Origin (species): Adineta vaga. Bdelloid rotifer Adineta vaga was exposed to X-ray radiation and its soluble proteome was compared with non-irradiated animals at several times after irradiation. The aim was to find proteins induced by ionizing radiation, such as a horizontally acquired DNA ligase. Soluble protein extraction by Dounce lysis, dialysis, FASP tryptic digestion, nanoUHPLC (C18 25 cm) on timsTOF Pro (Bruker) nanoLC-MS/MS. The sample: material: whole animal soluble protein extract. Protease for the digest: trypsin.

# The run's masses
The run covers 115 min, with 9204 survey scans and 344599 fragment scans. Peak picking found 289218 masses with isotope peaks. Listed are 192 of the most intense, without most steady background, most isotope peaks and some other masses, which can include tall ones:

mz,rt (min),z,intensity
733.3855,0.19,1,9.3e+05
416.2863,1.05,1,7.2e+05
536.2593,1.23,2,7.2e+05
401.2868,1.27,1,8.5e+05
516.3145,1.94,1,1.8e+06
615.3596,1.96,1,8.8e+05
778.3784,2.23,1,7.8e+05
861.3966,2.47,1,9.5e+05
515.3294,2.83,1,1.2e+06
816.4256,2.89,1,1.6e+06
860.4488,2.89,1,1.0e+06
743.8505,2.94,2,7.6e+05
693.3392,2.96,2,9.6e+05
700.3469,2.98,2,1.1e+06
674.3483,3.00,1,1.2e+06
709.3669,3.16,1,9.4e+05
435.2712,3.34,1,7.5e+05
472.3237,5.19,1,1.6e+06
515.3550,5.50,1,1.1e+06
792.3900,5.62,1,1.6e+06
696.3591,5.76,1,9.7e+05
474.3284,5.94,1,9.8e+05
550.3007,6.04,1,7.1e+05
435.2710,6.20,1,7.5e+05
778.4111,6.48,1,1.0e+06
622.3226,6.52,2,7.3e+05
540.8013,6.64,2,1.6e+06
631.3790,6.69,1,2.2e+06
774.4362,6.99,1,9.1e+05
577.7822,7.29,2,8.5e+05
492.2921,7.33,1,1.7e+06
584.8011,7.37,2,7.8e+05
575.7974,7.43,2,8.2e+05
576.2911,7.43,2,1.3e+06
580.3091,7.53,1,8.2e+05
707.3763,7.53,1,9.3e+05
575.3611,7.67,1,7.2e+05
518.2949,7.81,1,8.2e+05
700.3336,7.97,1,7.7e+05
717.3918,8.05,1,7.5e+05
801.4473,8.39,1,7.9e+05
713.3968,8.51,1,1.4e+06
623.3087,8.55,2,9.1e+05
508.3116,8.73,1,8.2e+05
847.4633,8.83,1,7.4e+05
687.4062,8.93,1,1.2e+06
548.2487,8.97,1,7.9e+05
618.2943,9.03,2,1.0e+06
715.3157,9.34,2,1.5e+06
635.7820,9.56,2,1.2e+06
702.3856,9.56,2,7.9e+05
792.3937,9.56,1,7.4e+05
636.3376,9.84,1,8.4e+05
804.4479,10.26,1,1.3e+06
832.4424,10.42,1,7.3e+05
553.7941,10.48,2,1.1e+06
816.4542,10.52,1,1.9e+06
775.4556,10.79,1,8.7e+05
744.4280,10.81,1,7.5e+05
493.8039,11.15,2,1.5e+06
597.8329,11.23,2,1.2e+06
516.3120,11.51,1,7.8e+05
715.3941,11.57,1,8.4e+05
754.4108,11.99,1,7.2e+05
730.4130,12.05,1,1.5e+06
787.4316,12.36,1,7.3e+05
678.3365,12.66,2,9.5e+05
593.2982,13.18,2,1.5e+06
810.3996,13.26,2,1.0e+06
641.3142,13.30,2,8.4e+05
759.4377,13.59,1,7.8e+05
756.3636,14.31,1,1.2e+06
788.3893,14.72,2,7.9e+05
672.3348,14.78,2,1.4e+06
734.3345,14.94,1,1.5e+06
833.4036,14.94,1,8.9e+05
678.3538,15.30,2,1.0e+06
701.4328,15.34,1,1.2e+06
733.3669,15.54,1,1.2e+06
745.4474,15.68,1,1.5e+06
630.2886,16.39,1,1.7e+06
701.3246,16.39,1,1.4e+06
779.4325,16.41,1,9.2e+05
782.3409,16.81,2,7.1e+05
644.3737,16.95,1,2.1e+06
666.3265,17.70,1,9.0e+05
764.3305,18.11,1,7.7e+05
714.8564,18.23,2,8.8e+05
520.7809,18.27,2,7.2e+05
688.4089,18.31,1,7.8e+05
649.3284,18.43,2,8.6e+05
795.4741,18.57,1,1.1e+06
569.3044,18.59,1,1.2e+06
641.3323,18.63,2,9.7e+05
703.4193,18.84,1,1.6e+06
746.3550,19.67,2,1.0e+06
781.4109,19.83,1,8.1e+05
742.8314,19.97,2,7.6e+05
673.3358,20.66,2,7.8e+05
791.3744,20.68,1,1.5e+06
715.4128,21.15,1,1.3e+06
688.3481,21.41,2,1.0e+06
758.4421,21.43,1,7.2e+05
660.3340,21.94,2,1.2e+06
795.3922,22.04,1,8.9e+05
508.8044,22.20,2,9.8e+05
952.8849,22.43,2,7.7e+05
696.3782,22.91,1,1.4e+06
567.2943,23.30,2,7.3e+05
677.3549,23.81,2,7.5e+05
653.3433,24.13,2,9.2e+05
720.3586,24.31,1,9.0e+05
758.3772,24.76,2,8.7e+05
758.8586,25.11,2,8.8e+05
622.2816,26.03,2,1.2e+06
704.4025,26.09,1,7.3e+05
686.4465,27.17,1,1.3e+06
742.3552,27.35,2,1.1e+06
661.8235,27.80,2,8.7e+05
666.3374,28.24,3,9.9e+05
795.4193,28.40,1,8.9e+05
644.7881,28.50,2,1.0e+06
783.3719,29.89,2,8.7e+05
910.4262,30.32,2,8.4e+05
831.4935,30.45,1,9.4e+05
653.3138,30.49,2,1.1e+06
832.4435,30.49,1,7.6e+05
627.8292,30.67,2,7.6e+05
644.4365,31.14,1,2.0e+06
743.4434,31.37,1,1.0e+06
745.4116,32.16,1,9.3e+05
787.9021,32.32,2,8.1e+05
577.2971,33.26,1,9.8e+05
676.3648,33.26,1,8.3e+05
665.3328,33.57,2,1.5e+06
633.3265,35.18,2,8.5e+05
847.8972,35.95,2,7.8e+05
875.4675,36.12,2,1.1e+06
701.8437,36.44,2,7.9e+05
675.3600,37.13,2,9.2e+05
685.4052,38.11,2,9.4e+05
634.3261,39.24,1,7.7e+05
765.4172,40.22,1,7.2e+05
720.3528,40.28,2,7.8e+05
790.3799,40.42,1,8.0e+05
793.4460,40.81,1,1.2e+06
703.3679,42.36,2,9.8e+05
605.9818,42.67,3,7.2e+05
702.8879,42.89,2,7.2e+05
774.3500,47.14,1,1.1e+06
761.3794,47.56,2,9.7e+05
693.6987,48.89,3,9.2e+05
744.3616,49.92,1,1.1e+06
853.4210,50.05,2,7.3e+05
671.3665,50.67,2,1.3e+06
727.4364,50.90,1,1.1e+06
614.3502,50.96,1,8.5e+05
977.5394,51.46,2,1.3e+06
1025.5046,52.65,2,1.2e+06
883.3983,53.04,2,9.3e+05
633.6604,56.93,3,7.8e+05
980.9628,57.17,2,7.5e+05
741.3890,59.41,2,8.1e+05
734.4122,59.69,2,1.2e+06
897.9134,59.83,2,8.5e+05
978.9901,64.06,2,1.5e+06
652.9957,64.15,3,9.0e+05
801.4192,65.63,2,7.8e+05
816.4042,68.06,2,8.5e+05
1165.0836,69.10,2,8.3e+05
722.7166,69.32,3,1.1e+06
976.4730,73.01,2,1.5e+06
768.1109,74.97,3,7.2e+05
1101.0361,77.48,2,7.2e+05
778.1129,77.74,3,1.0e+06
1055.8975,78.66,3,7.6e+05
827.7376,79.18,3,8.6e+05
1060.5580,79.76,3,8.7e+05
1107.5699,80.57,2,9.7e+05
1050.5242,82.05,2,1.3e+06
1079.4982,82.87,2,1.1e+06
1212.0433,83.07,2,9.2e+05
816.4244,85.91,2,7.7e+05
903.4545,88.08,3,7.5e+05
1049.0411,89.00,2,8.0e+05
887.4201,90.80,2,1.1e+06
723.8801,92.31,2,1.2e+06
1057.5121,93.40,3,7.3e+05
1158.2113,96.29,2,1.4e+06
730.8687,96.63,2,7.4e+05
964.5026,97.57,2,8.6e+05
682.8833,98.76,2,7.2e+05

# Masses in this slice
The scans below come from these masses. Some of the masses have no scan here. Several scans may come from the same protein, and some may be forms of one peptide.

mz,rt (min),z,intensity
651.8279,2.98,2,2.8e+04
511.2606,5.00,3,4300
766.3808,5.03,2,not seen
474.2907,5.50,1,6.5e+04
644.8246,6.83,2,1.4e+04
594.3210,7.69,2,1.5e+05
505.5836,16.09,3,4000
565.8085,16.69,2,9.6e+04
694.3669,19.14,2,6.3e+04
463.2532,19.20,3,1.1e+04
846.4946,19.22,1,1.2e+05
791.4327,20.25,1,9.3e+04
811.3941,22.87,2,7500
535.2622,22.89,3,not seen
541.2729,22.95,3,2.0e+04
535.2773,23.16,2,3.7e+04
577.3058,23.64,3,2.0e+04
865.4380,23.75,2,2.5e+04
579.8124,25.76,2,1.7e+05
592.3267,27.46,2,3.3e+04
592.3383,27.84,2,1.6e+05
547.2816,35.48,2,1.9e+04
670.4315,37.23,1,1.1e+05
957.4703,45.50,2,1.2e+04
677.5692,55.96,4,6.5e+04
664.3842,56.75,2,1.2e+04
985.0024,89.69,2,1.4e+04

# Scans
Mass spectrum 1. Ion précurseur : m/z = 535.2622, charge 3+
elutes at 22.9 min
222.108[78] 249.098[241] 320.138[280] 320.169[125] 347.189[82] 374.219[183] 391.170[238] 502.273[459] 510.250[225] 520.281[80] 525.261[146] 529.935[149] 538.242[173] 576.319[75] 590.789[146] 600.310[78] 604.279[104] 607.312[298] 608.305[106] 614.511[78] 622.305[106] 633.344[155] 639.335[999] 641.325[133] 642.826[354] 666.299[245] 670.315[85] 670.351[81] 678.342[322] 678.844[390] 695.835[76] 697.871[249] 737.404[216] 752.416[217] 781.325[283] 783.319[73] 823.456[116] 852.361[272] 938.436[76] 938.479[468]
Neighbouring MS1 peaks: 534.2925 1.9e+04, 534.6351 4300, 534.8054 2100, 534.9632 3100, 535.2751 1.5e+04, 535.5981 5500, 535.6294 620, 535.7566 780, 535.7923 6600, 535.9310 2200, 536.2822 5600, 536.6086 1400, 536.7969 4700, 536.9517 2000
Marked peaks:
y3 +AQR	374.219
y4 +Q	502.273
y5 +H	639.335
y5++	320.169
y6 +I	752.416
y7 +A	823.456
y8 +D	938.479
y10++ +FQ	607.312
y11++ +A	642.826
y12++ +A	678.342
b2 +(pyro)-EH	249.098
b3 +A	320.138
b4 +A	391.170
b5 +F	538.242
b6 +Q	666.299
b7 +D	781.325
b8 +A	852.361
y5-NH3	622.305
y9-NH3++	525.261
a5	510.250
y12++ iso1	678.844
Call: (pyro)-EHAAFQDAIHQAQR (0.70)

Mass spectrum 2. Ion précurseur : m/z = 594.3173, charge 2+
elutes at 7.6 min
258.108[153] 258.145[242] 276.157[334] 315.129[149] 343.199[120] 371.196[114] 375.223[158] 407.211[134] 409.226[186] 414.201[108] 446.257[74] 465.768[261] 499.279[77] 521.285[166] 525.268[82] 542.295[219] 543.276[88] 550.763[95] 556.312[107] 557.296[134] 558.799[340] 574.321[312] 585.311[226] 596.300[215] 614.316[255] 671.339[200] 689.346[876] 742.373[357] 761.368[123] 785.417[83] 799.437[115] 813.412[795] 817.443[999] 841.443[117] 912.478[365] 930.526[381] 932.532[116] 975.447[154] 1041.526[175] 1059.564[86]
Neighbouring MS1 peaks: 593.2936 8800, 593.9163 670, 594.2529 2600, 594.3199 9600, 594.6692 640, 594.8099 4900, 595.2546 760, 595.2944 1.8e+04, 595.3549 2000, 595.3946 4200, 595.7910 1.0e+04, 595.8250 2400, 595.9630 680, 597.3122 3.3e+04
Marked peaks: no ion series assigned
Call: none found

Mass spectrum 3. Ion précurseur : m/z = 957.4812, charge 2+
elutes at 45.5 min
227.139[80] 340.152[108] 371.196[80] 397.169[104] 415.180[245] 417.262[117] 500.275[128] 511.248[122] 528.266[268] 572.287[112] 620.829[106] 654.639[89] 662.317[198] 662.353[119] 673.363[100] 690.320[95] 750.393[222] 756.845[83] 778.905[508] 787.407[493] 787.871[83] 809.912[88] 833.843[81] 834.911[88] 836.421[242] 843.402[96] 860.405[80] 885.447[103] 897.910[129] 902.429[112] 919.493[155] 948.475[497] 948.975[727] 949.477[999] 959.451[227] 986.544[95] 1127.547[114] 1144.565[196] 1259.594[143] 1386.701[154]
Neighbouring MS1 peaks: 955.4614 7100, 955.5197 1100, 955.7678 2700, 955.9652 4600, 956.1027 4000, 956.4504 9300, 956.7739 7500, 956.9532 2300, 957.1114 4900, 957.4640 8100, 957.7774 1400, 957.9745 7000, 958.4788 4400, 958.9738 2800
Marked peaks:
y5	673.363
y6 +N	787.407
y7 +D	902.429
y9 +EL	1144.565
y11 +KN	1386.701
y12++ +L	750.393
y13++ +G	778.905
y14++ +D	836.421
b4	415.180
b5 +L	528.266
b10	1127.547
b3-H2O	340.152
b4-H2O	397.169
a5	500.275
parent-H2O++	948.475
parent-NH3++	948.975
internal-QLE	371.196
parent-NH3++ iso1	949.477
Call: ELDGLKNELDNQQLER (0.99)

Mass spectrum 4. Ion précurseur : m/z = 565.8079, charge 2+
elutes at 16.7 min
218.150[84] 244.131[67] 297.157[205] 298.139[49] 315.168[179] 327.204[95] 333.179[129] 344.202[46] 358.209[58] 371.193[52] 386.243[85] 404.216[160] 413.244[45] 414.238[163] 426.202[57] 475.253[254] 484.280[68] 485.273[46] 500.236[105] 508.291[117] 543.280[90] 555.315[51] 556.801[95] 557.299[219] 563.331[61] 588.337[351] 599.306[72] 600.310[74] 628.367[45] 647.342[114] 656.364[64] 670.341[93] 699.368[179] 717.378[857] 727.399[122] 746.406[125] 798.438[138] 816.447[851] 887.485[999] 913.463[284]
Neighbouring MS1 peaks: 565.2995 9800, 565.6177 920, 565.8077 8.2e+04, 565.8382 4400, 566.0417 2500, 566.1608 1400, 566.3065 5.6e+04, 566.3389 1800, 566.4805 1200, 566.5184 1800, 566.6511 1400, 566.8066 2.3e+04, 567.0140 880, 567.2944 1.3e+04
Marked peaks: no ion series assigned
Call: no peptide assigned

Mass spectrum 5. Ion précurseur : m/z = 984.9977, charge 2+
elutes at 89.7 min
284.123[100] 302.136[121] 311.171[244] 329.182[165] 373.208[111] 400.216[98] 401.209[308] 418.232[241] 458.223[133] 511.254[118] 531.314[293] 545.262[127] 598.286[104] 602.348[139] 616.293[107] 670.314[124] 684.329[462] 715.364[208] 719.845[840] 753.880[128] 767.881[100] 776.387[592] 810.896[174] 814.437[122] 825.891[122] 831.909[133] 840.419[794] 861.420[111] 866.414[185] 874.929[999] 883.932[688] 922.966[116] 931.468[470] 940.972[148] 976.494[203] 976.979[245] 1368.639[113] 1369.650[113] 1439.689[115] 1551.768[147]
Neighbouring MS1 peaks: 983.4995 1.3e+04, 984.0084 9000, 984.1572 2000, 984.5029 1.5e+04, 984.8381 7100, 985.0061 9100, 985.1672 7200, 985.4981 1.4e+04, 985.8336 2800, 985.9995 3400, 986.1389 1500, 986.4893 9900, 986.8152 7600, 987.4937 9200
Marked peaks:
y4	418.232
y5 +L	531.314
y6 +A	602.348
y9 +AEE	931.468
b3 +ATE	302.136
b4 +V	401.209
b5 +G	458.223
b6 +S	545.262
b7 +A	616.293
b8 +V	715.364
b9 +V	814.437
b14++	684.329
b15++ +A	719.845
b16 +L	1551.768
b16++	776.387
b17++ +Q	840.419
b18++ +S	883.932
y4-H2O	400.216
y19-NH3++	940.972
b3-H2O	284.123
b7-H2O	598.286
b17-NH3++	831.909
b18-H2O++	874.929
a4	373.208
parent-NH3++	976.494
internal-LQS-H2O	311.171
internal-LQS	329.182
Call: ATEVGSAVVHSAEEALQSLA (0.99)

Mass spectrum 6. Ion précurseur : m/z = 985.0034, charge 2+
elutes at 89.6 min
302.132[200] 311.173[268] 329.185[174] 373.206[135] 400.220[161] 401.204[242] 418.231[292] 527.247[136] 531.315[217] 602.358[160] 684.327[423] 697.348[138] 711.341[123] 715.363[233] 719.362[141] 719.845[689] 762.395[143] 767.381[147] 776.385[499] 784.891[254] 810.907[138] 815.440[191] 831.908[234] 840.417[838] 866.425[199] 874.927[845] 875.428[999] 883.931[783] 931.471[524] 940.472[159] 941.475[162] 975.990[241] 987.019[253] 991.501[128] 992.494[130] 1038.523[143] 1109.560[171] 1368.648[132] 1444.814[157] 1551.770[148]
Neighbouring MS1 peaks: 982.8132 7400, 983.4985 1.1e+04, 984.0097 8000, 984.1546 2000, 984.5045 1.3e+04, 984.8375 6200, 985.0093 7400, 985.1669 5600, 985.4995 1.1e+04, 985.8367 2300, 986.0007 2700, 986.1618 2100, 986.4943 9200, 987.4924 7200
Same precursor as scan 5 and at about the same time. Shared peaks include that scan's b16, b16++, b17++, b18++, y4, y5, y6 and y9.
Marked peaks:
y4	418.231
y5 +L	531.315
y6 +A	602.358
y9 +AEE	931.471
b3 +ATE	302.132
b4 +V	401.204
b8	715.363
b11 +VHS	1038.523
b12 +A	1109.560
b14++ +EE	684.327
b15++ +A	719.845
b16 +L	1551.770
b16++	776.385
b17++ +Q	840.417
b18++ +S	883.931
b19++ +L	940.472
y4-H2O	400.220
b6-H2O	527.247
b8-H2O	697.348
b16-H2O++	767.381
b17-NH3++	831.908
b18-H2O++	874.927
b18-NH3++	875.428
a4	373.206
parent-H2O++	975.990
internal-LQS-H2O	311.173
internal-LQS	329.185
Call: ATEVGSAVVHSAEEALQSLA (0.99)

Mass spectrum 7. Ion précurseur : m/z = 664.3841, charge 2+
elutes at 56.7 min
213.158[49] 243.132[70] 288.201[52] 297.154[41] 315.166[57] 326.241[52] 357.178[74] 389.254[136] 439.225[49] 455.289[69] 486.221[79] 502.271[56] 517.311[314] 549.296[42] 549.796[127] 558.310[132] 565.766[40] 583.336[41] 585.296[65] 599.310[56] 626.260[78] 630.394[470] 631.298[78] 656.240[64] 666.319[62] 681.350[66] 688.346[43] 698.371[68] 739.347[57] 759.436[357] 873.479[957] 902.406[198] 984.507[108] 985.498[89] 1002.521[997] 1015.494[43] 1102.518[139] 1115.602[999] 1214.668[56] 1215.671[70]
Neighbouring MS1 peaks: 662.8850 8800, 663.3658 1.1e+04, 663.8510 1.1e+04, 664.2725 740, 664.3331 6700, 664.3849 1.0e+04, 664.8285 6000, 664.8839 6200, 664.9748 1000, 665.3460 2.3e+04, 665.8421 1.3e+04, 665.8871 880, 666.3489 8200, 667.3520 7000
Marked peaks:
y2 +LR	288.201
y3 +T	389.254
y4 +Q	517.311
y5 +L	630.394
y6 +E	759.436
y7 +N	873.479
y8 +E	1002.521
y9 +I	1115.602
y9++	558.310
y10 +V	1214.668
b2 +IV	213.158
b3 +I	326.241
b4 +E	455.289
b6 +NE	698.371
y8-H2O	984.507
y8-NH3	985.498
y9-H2O++	549.296
y9-NH3++	549.796
b6-NH3	681.350
internal-IE	243.132
internal-IEN	357.178
internal-IENE	486.221
y10 iso1	1215.671
Call: IVIENELQTLR (0.99)

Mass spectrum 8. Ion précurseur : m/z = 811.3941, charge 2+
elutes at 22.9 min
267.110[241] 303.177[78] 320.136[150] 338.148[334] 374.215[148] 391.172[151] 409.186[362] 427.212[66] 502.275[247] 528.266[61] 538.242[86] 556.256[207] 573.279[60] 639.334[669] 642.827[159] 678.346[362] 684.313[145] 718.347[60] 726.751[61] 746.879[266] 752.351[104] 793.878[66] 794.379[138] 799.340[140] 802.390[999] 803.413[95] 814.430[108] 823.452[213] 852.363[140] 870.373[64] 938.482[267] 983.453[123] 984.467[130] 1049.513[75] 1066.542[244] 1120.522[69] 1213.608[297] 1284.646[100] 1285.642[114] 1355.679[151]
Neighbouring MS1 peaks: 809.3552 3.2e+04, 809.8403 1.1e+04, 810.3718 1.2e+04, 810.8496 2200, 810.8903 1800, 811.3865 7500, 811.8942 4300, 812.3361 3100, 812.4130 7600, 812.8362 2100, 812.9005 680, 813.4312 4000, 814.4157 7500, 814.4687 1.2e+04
Marked peaks:
y2 +QR	303.177
y3 +A	374.215
y4 +Q	502.275
y5 +H	639.334
y7 +AI	823.452
y8 +D	938.482
y9 +Q	1066.542
y10 +F	1213.608
y11 +A	1284.646
y11++	642.827
y12 +A	1355.679
y12++	678.346
y13++ +H	746.879
b2 +EH	267.110
b3 +A	338.148
b4 +A	409.186
b5 +F	556.256
b6 +Q	684.313
b7 +D	799.340
b8 +A	870.373
b9 +I	983.453
b10 +H	1120.522
y9-NH3	1049.513
b3-H2O	320.136
b4-H2O	391.172
b5-H2O	538.242
b8-H2O	852.363
parent-H2O++	802.390
internal-HAAF	427.212
y11 iso1	1285.642
Call: EHAAFQDAIHQAQR (0.99)

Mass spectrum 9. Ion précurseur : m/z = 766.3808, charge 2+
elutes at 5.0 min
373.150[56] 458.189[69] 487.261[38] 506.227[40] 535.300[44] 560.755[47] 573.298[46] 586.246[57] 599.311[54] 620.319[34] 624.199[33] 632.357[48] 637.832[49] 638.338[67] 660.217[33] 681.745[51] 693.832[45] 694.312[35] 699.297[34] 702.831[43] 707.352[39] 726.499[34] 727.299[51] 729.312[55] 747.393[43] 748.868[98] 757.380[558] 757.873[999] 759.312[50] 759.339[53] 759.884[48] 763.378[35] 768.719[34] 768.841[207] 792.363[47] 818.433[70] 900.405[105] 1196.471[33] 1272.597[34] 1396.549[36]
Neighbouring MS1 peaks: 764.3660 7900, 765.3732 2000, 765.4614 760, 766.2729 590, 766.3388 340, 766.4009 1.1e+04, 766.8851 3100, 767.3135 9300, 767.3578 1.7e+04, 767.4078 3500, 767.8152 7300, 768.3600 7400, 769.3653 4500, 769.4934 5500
Marked peaks:
y5	632.357
y6 +D	747.393
y7 +A	818.433
y11++	637.832
b4	458.189
b5 +Q	586.246
b8 +KAD	900.405
y12-NH3++	693.832
b9-H2O++	506.227
parent-H2O++	757.380
parent-NH3++	757.873
y11++ iso1	638.338
Call: QEAEQKADELKDK (0.99)

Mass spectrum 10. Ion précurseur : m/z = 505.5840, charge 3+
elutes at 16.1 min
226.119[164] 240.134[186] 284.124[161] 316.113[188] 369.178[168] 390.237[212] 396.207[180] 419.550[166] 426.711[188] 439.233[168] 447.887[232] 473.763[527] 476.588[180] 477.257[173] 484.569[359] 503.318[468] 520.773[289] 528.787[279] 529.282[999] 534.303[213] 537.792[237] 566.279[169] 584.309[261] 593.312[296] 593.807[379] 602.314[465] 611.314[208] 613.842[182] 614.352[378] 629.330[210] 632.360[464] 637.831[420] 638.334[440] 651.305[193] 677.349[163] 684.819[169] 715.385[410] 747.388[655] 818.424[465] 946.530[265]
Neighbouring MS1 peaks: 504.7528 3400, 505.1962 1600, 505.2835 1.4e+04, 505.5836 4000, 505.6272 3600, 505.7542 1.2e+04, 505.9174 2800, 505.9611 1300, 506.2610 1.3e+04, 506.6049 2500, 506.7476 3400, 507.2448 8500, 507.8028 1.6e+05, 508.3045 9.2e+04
Compared with scan 9, this peptide measures about 17.02 Da lighter. The peaks in common include that scan's y5, y6, y7 and y11++.
Marked peaks:
y3 +KDK	390.237
y4 +L	503.318
y5 +E	632.360
y6 +D	747.388
y7 +A	818.424
y8 +K	946.530
y8++	473.763
y9++ +Q	537.792
y10++ +E	602.314
y11++ +A	637.831
b12++	684.819
y5-H2O	614.352
y9-H2O++	528.787
y9-NH3++	529.282
y10-H2O++	593.312
y10-NH3++	593.807
a3	284.124
internal-ADE	316.113
y11++ iso1	638.334
Call: (pyro)-QEAEQKADELKDK (0.99)

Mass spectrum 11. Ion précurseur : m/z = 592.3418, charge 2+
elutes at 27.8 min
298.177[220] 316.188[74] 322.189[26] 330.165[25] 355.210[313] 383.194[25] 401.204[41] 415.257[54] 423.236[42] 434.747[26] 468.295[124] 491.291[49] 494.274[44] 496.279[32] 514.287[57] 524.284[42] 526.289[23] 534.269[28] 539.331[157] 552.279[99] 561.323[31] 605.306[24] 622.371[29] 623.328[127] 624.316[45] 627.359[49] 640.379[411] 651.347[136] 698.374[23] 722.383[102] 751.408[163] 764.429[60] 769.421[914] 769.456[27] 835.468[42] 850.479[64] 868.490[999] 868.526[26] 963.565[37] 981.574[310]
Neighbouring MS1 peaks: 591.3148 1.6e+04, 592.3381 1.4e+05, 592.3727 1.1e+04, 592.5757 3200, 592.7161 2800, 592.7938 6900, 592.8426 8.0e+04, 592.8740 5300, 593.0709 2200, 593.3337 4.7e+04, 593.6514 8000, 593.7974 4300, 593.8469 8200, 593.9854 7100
Marked peaks: no ion series assigned
Call: no confident match

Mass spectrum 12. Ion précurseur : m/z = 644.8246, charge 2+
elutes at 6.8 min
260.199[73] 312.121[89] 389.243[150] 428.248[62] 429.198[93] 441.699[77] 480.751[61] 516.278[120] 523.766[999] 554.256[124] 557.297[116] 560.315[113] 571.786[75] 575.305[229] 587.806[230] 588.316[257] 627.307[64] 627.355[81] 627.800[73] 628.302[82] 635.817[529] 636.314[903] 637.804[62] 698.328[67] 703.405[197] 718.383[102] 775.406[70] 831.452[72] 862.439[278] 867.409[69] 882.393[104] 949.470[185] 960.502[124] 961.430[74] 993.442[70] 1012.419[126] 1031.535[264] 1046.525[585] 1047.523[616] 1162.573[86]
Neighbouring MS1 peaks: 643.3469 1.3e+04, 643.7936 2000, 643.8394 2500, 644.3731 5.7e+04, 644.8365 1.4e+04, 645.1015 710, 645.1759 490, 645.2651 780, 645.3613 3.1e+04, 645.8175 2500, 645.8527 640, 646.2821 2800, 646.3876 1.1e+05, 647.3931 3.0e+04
Marked peaks:
y2 +LK	260.199
y3 +E	389.243
y5 +AD	575.305
y6 +K	703.405
y7 +Q	831.452
y8 +E	960.502
y8++	480.751
y9 +A	1031.535
y9++	516.278
y5-H2O	557.297
y10-H2O++	571.786
b3-NH3	312.121
b8-H2O	882.393
b8-H2O++	441.699
b9-NH3	1012.419
parent-H2O++	635.817
parent-NH3++	636.314
internal-ADEL	429.198
Call: QEAEQKADELK (0.99)
Another precursor seems to contribute: LKPSSGSASGAVAR (2+), giving y6 560.315, y8 718.383, y9 775.406, y10 862.439, y11 949.470, y12 1046.525

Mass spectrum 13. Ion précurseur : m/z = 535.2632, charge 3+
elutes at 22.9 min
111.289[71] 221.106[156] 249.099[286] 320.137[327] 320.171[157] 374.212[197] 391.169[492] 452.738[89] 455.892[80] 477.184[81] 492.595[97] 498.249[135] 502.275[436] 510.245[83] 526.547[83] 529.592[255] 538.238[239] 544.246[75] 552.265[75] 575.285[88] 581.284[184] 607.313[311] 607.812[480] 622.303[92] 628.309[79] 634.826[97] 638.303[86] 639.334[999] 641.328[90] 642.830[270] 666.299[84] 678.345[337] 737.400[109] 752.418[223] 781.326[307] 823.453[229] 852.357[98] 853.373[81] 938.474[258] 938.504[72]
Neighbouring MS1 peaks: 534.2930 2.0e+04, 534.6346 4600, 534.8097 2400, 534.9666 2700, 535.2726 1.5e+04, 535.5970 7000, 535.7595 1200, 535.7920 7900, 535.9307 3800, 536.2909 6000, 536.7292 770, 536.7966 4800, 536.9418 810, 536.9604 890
Relative to scan 8, the neutral mass is about 18.01 Da lighter. Shared peaks include that scan's y3, y4, y5, y7, y8, y11++ and y12++. Moved by the same mass: that scan's b2 to 249.099, b3 to 320.137, b5 to 538.238, b6 to 666.299, b7 to 781.326.
Marked peaks:
y3 +AQR	374.212
y4 +Q	502.275
y5 +H	639.334
y5++	320.171
y6 +I	752.418
y7 +A	823.453
y8 +D	938.474
y10++ +FQ	607.313
y11++ +A	642.830
y12++ +A	678.345
y13+++ +H	498.249
b2 +(pyro)-EH	249.099
b3 +A	320.137
b4 +A	391.169
b5 +F	538.238
b6 +Q	666.299
b7 +D	781.326
b8 +A	852.357
y5-NH3	622.303
a2	221.106
a5	510.245
a6	638.303
parent-NH3+++	529.592
Call: (pyro)-EHAAFQDAIHQAQR (0.75)

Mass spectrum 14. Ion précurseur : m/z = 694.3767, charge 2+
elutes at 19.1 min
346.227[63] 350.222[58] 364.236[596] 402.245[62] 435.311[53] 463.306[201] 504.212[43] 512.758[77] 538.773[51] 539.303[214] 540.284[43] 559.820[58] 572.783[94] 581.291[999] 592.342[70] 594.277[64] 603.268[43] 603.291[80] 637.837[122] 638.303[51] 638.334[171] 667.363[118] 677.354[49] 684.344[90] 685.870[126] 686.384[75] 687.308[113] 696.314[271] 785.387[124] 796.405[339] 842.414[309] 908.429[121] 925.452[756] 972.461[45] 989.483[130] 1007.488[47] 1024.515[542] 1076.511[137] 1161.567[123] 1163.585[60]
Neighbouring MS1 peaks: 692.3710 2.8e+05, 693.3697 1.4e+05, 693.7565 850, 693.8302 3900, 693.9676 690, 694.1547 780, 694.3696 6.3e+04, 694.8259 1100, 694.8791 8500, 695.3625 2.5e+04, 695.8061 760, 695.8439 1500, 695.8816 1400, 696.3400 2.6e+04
Marked peaks:
y3 +LNR	402.245
y4 +H	539.303
y5 +Q	667.363
y6 +E	796.405
y7 +E	925.452
y8 +V	1024.515
y8++	512.758
y9 +H	1161.567
y9++	581.291
y10++ +L	637.837
b3 +LLH	364.236
b4 +V	463.306
b5 +E	592.342
y7-NH3	908.429
y8-NH3	1007.488
y9-NH3++	572.783
b3-H2O	346.227
a4	435.311
parent-NH3++	685.870
y10++ iso1	638.334
Call: LLHVEEQHLNR (0.99)

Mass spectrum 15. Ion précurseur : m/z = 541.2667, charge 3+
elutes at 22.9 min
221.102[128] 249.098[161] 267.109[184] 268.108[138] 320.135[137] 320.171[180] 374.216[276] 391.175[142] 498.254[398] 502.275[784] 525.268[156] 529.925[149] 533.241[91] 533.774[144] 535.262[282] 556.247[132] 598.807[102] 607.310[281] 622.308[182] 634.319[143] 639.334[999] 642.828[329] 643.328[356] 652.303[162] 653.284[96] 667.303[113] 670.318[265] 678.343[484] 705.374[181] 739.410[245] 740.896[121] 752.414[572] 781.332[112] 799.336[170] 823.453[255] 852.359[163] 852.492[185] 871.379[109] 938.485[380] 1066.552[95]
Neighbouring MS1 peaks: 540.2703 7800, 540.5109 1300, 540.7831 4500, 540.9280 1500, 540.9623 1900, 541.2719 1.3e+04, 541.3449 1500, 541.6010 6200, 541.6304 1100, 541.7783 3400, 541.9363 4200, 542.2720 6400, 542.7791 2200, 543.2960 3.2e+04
Same neutral mass as scan 8, at another charge and at about the same time. The peaks in common include that scan's y3, y4, y5, y7, y8, y9, y11++ and y12++.
Marked peaks:
y3 +AQR	374.216
y4 +Q	502.275
y5 +H	639.334
y5++	320.171
y6 +I	752.414
y7 +A	823.453
y8 +D	938.485
y9 +Q	1066.552
y9++	533.774
y10++ +F	607.310
y11++ +A	642.828
y12++ +A	678.343
y13+++ +H	498.254
b2 +EH	267.109
b5 +AAF	556.247
b7 +QD	799.336
y5-NH3	622.308
y9-NH3++	525.268
y11-NH3++	634.319
b2-H2O	249.098
b3-H2O	320.135
b4-H2O	391.175
b7-H2O	781.332
b8-H2O	852.359
parent-H2O+++	535.262
y11++ iso1	643.328
Call: EHAAFQDAIHQAQR (0.99)

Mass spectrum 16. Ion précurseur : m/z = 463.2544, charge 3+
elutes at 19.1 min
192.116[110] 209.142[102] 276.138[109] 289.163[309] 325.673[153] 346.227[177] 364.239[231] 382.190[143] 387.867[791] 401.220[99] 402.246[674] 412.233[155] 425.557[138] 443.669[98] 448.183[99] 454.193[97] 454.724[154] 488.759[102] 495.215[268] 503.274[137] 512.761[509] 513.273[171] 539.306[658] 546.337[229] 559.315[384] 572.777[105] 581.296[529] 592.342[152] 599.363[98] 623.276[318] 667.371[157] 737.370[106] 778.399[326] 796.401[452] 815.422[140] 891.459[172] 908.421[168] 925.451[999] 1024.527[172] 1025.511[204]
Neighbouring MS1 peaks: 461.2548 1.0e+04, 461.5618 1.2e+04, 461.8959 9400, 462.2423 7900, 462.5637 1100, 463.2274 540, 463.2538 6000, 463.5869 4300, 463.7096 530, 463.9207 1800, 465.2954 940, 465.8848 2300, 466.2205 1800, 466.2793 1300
Same neutral mass as scan 14, at another charge and at about the same time. The peaks in common include that scan's y3, y4, y5, y6, y7, y8, y8++ and y9++.
Marked peaks:
y2 +NR	289.163
y3 +L	402.246
y4 +H	539.306
y5 +Q	667.371
y6 +E	796.401
y7 +E	925.451
y8 +V	1024.527
y8++	512.761
y9++ +H	581.296
y9+++	387.867
y10+++ +L	425.557
b3 +LLH	364.239
b5 +VE	592.342
y5-NH3++	325.673
y6-H2O	778.399
y7-NH3	908.421
y9-NH3++	572.777
b3-H2O	346.227
Call: LLHVEEQHLNR (0.99)

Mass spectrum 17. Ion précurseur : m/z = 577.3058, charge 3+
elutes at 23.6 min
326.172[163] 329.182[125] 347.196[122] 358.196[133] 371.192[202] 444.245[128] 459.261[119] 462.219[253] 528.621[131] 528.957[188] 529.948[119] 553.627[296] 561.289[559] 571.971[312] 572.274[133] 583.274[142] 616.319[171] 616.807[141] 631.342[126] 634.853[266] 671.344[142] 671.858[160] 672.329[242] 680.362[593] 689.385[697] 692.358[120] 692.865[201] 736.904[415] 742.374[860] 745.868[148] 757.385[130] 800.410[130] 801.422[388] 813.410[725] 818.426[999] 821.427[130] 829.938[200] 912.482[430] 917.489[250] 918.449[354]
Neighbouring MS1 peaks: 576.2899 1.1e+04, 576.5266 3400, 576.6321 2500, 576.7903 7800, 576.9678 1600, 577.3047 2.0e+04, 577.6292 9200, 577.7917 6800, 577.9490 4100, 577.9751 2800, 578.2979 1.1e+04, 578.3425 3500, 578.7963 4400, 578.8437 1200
Marked peaks:
y3 +EAK	347.196
y4 +D	462.219
y5 +V	561.289
y6 +K	689.385
y7 +E	818.426
y8 +V	917.489
y12++	680.362
y13++ +L	736.904
y14++ +E	801.422
y15++ +G	829.938
y15+++	553.627
b4	371.192
b6 +K(cam)D	671.344
b7 +A	742.374
b8 +A	813.410
b9 +V	912.482
b12++ +EKV	634.853
b13++ +D	692.358
y3-H2O	329.182
y7-H2O	800.410
y12-NH3++	671.858
y15-NH3++	821.427
b13++ iso1	692.865
Call: AGELK(cam)DAAVEKVDEAK (0.60); else AGELKD(cam)AAVEKVDEAK (0.15)

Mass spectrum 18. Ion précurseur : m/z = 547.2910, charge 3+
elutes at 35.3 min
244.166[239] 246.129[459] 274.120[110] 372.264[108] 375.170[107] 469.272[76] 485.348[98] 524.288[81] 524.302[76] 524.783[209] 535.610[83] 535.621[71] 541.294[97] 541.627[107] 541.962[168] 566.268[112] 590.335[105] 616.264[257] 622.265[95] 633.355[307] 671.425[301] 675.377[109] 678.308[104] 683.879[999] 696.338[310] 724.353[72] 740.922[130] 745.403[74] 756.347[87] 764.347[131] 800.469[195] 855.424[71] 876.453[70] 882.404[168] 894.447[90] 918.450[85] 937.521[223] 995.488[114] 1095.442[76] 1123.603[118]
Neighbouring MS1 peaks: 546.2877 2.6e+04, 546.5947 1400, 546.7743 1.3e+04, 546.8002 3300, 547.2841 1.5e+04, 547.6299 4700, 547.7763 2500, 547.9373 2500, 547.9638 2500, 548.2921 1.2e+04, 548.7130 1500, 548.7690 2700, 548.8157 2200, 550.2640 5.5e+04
Marked peaks:
y2 +PK	244.166
y3 +K	372.264
y4 +I	485.348
y5 +W	671.425
y6 +E	800.469
y7 +H	937.521
y7++	469.272
b2 +C(cam)L	274.120
b3 +T	375.170
y8-H2O++	524.288
y8-NH3++	524.783
a2	246.129
Call: C(cam)LTPTQHEWIKPK selected as M+2 (0.99)

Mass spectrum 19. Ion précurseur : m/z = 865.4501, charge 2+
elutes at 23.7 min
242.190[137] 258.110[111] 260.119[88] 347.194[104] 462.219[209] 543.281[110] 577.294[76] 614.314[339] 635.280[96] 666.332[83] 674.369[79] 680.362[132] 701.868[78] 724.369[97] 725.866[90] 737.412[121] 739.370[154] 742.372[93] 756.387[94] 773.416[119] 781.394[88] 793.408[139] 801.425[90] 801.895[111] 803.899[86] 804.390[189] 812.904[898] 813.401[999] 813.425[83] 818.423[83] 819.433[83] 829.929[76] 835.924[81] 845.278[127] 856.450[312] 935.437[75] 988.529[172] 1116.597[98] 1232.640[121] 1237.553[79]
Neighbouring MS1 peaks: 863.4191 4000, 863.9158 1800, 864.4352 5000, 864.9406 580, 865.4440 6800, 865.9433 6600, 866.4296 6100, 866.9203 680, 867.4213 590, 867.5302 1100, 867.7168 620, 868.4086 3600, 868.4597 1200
Marked peaks: no ion series assigned
Call: not identified

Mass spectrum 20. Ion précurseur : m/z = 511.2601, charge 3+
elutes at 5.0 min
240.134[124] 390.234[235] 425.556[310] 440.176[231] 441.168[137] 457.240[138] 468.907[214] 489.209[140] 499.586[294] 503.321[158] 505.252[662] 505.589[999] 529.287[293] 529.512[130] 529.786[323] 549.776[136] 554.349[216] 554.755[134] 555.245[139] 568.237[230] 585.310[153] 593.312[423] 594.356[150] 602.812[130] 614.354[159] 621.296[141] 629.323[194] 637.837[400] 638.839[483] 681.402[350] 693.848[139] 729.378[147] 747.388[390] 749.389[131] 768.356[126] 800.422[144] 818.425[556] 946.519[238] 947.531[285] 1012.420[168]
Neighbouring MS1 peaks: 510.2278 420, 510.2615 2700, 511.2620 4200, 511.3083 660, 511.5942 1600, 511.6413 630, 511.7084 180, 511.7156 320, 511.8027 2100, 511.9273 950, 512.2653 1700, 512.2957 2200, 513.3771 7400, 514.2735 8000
The same neutral mass as scan 9, in a different charge state and at about the same time. Shared peaks include scan 9's y6, y7 and y11++.
Marked peaks:
y3 +KDK	390.234
y4 +L	503.321
y6 +DE	747.388
y7 +A	818.425
y8 +K	946.519
y11++ +AEQ	637.837
y11+++	425.556
y5-H2O	614.354
y6-H2O	729.378
y7-H2O	800.422
y10-H2O++	593.312
y11-NH3++	629.323
y12-NH3++	693.848
b4-H2O	440.176
b5-H2O	568.237
b7-NH3	768.356
b9-NH3	1012.420
parent-H2O+++	505.252
internal-AEQK	457.240
parent-H2O+++ iso1	505.589
Call: QEAEQKADELKDK (0.99)

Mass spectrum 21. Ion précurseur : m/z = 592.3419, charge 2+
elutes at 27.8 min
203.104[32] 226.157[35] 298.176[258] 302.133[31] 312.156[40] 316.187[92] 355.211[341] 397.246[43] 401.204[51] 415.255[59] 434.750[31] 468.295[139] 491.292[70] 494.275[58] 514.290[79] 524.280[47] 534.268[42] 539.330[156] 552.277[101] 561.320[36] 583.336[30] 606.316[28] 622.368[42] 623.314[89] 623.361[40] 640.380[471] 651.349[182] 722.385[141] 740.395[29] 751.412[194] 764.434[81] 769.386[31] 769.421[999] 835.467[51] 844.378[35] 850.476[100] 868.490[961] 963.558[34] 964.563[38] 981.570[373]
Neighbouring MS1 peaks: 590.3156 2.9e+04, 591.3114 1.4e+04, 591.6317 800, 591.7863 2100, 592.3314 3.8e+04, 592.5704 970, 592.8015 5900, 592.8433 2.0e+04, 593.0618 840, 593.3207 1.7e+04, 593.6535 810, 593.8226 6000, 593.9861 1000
Marked peaks: no ion series assigned
Call: none found

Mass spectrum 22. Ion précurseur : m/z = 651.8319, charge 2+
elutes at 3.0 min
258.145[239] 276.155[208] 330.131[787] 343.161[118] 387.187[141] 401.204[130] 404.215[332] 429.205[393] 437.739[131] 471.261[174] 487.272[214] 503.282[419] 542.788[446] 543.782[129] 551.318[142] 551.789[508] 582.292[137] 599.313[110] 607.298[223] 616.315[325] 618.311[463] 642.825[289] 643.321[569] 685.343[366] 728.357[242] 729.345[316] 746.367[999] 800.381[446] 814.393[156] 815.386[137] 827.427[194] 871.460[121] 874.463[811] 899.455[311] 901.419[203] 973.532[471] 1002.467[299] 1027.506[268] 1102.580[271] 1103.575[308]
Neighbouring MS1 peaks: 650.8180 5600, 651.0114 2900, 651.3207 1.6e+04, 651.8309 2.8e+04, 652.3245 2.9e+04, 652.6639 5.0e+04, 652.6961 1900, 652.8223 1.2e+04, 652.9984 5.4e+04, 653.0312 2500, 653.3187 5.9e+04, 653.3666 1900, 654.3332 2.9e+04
Marked peaks:
y2 +EK	276.155
y3 +Q	404.215
y4 +V	503.282
y5 +D	618.311
y6 +Q	746.367
y7 +K	874.463
y7++	437.739
y8 +V	973.532
y8++	487.272
y9 +E	1102.580
y9++	551.789
y10++ +E	616.315
b3 +AEE	330.131
b4 +V	429.205
b6 +KQ	685.343
b7 +D	800.381
b8 +V	899.455
b9 +Q	1027.506
y2-H2O	258.145
y3-NH3	387.187
y6-H2O	728.357
y6-NH3	729.345
y9-H2O++	542.788
y10-H2O++	607.298
a4	401.204
a8	871.460
parent-H2O++	642.825
parent-NH3++	643.321
internal-QDV	343.161
internal-VKQD	471.261
y9 iso1	1103.575
Call: AEEVKQDVQEK (0.99)

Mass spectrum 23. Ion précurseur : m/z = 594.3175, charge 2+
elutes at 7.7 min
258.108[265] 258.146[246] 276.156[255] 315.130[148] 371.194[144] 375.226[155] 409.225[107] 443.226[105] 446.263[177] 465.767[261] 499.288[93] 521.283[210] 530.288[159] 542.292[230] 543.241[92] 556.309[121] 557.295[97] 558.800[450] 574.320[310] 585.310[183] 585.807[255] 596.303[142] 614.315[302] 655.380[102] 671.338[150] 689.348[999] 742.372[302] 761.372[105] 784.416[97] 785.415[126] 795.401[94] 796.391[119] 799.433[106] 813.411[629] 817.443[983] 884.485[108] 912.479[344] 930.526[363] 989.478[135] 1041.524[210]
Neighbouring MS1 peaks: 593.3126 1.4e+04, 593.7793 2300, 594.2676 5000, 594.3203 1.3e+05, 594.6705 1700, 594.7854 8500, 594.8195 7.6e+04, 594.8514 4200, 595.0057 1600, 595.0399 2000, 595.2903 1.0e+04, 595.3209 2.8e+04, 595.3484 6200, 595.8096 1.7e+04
Marked peaks: no ion series assigned
Call: unidentified

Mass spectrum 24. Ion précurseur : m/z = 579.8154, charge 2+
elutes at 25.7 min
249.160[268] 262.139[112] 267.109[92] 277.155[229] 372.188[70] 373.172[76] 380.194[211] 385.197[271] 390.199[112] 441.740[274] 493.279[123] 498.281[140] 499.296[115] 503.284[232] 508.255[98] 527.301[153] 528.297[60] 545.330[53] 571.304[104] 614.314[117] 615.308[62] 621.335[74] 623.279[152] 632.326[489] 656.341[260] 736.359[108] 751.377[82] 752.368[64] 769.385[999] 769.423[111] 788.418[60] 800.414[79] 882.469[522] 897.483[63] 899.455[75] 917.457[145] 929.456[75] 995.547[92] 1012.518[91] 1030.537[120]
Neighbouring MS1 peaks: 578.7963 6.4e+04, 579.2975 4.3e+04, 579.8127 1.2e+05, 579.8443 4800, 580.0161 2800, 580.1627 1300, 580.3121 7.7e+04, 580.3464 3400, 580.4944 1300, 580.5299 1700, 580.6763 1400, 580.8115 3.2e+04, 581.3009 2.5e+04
Marked peaks:
y2 +DK	262.139
y3 +Q	390.199
y4 +I	503.284
y5 +E	632.326
y6 +H	769.385
y6++	385.197
y7 +I	882.469
y7++	441.740
y8 +L	995.547
y8++	498.281
b2 +YL	277.155
b4 +IH	527.301
b5 +E	656.341
b6 +I	769.423
b7 +Q	897.483
b8 +D	1012.518
y3-H2O	372.188
y3-NH3	373.172
y5-H2O	614.314
y6-H2O	751.377
a2	249.160
parent-NH3++	571.304
internal-HE	267.109
internal-IHE	380.194
internal-LIHE	493.279
internal-HEIQ	508.255
Call: YLIHEIQDK (0.99)

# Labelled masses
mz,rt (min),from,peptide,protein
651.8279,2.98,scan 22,AEEVKQDVQEK,Uncharacterized protein (A0A815Q966)
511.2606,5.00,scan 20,QEAEQKADELKDK,a variant or close relative of Uncharacterized protein (A0A815Q966)
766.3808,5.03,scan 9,QEAEQKADELKDK,a variant or close relative of Uncharacterized protein (A0A815Q966)
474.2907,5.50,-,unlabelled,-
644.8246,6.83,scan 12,QEAEQKADELK,Uncharacterized protein (A0A815Q966)
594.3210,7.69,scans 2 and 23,unlabelled,-
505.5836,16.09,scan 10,(pyro)-QEAEQKADELKDK,a variant or close relative of Uncharacterized protein (A0A815Q966)
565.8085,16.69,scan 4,unlabelled,-
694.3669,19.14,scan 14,LLHVEEQHLNR,NACHT domain-containing protein (A0A813Y3W3)
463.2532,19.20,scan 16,LLHVEEQHLNR,NACHT domain-containing protein (A0A813Y3W3)
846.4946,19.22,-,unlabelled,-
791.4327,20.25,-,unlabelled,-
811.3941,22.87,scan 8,EHAAFQDAIHQAQR,NACHT domain-containing protein (A0A813Y3W3)
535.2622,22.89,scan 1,(pyro)-EHAAFQDAIHQAQR (uncertain),"NACHT domain-containing protein (A0A813Y3W3), if the peptide is right"
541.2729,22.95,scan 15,EHAAFQDAIHQAQR,NACHT domain-containing protein (A0A813Y3W3)
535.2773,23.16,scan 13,(pyro)-EHAAFQDAIHQAQR (uncertain),"NACHT domain-containing protein (A0A813Y3W3), if the peptide is right"
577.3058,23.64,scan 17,AGELK(cam)DAAVEKVDEAK (uncertain),"Uncharacterized protein (A0A815Q966), if the peptide is right"
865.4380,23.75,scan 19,unlabelled,-
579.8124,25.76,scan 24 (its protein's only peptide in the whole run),YLIHEIQDK,Uncharacterized protein (A0A815JC18) (rests on one peptide)
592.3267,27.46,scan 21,unlabelled,-
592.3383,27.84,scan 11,unlabelled,-
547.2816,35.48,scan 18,C(cam)LTPTQHEWIKPK selected as M+2,NACHT domain-containing protein (A0A813Y3W3)
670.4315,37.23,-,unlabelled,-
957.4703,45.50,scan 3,ELDGLKNELDNQQLER,a variant or close relative of NACHT domain-containing protein (A0A813Y3W3)
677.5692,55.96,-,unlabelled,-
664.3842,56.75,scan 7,IVIENELQTLR,NACHT domain-containing protein (A0A813Y3W3)
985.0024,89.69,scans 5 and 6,ATEVGSAVVHSAEEALQSLA,a variant or close relative of Uncharacterized protein (A0A815Q966)

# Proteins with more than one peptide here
- Scans 3, 7, 8, 14, 15, 16 and 18: 5 peptides of NACHT domain-containing protein (EDS130_LOCUS8581, A0A813Y3W3, Adineta ricciae) or of its close relatives. Scans 1 and 13 may belong here too.
- Scans 5, 6, 9, 10, 12, 20 and 22: 4 peptides of Uncharacterized protein (XAT740_LOCUS37395, A0A815Q966, Adineta ricciae) or of its close relatives. Scan 17 may belong here too.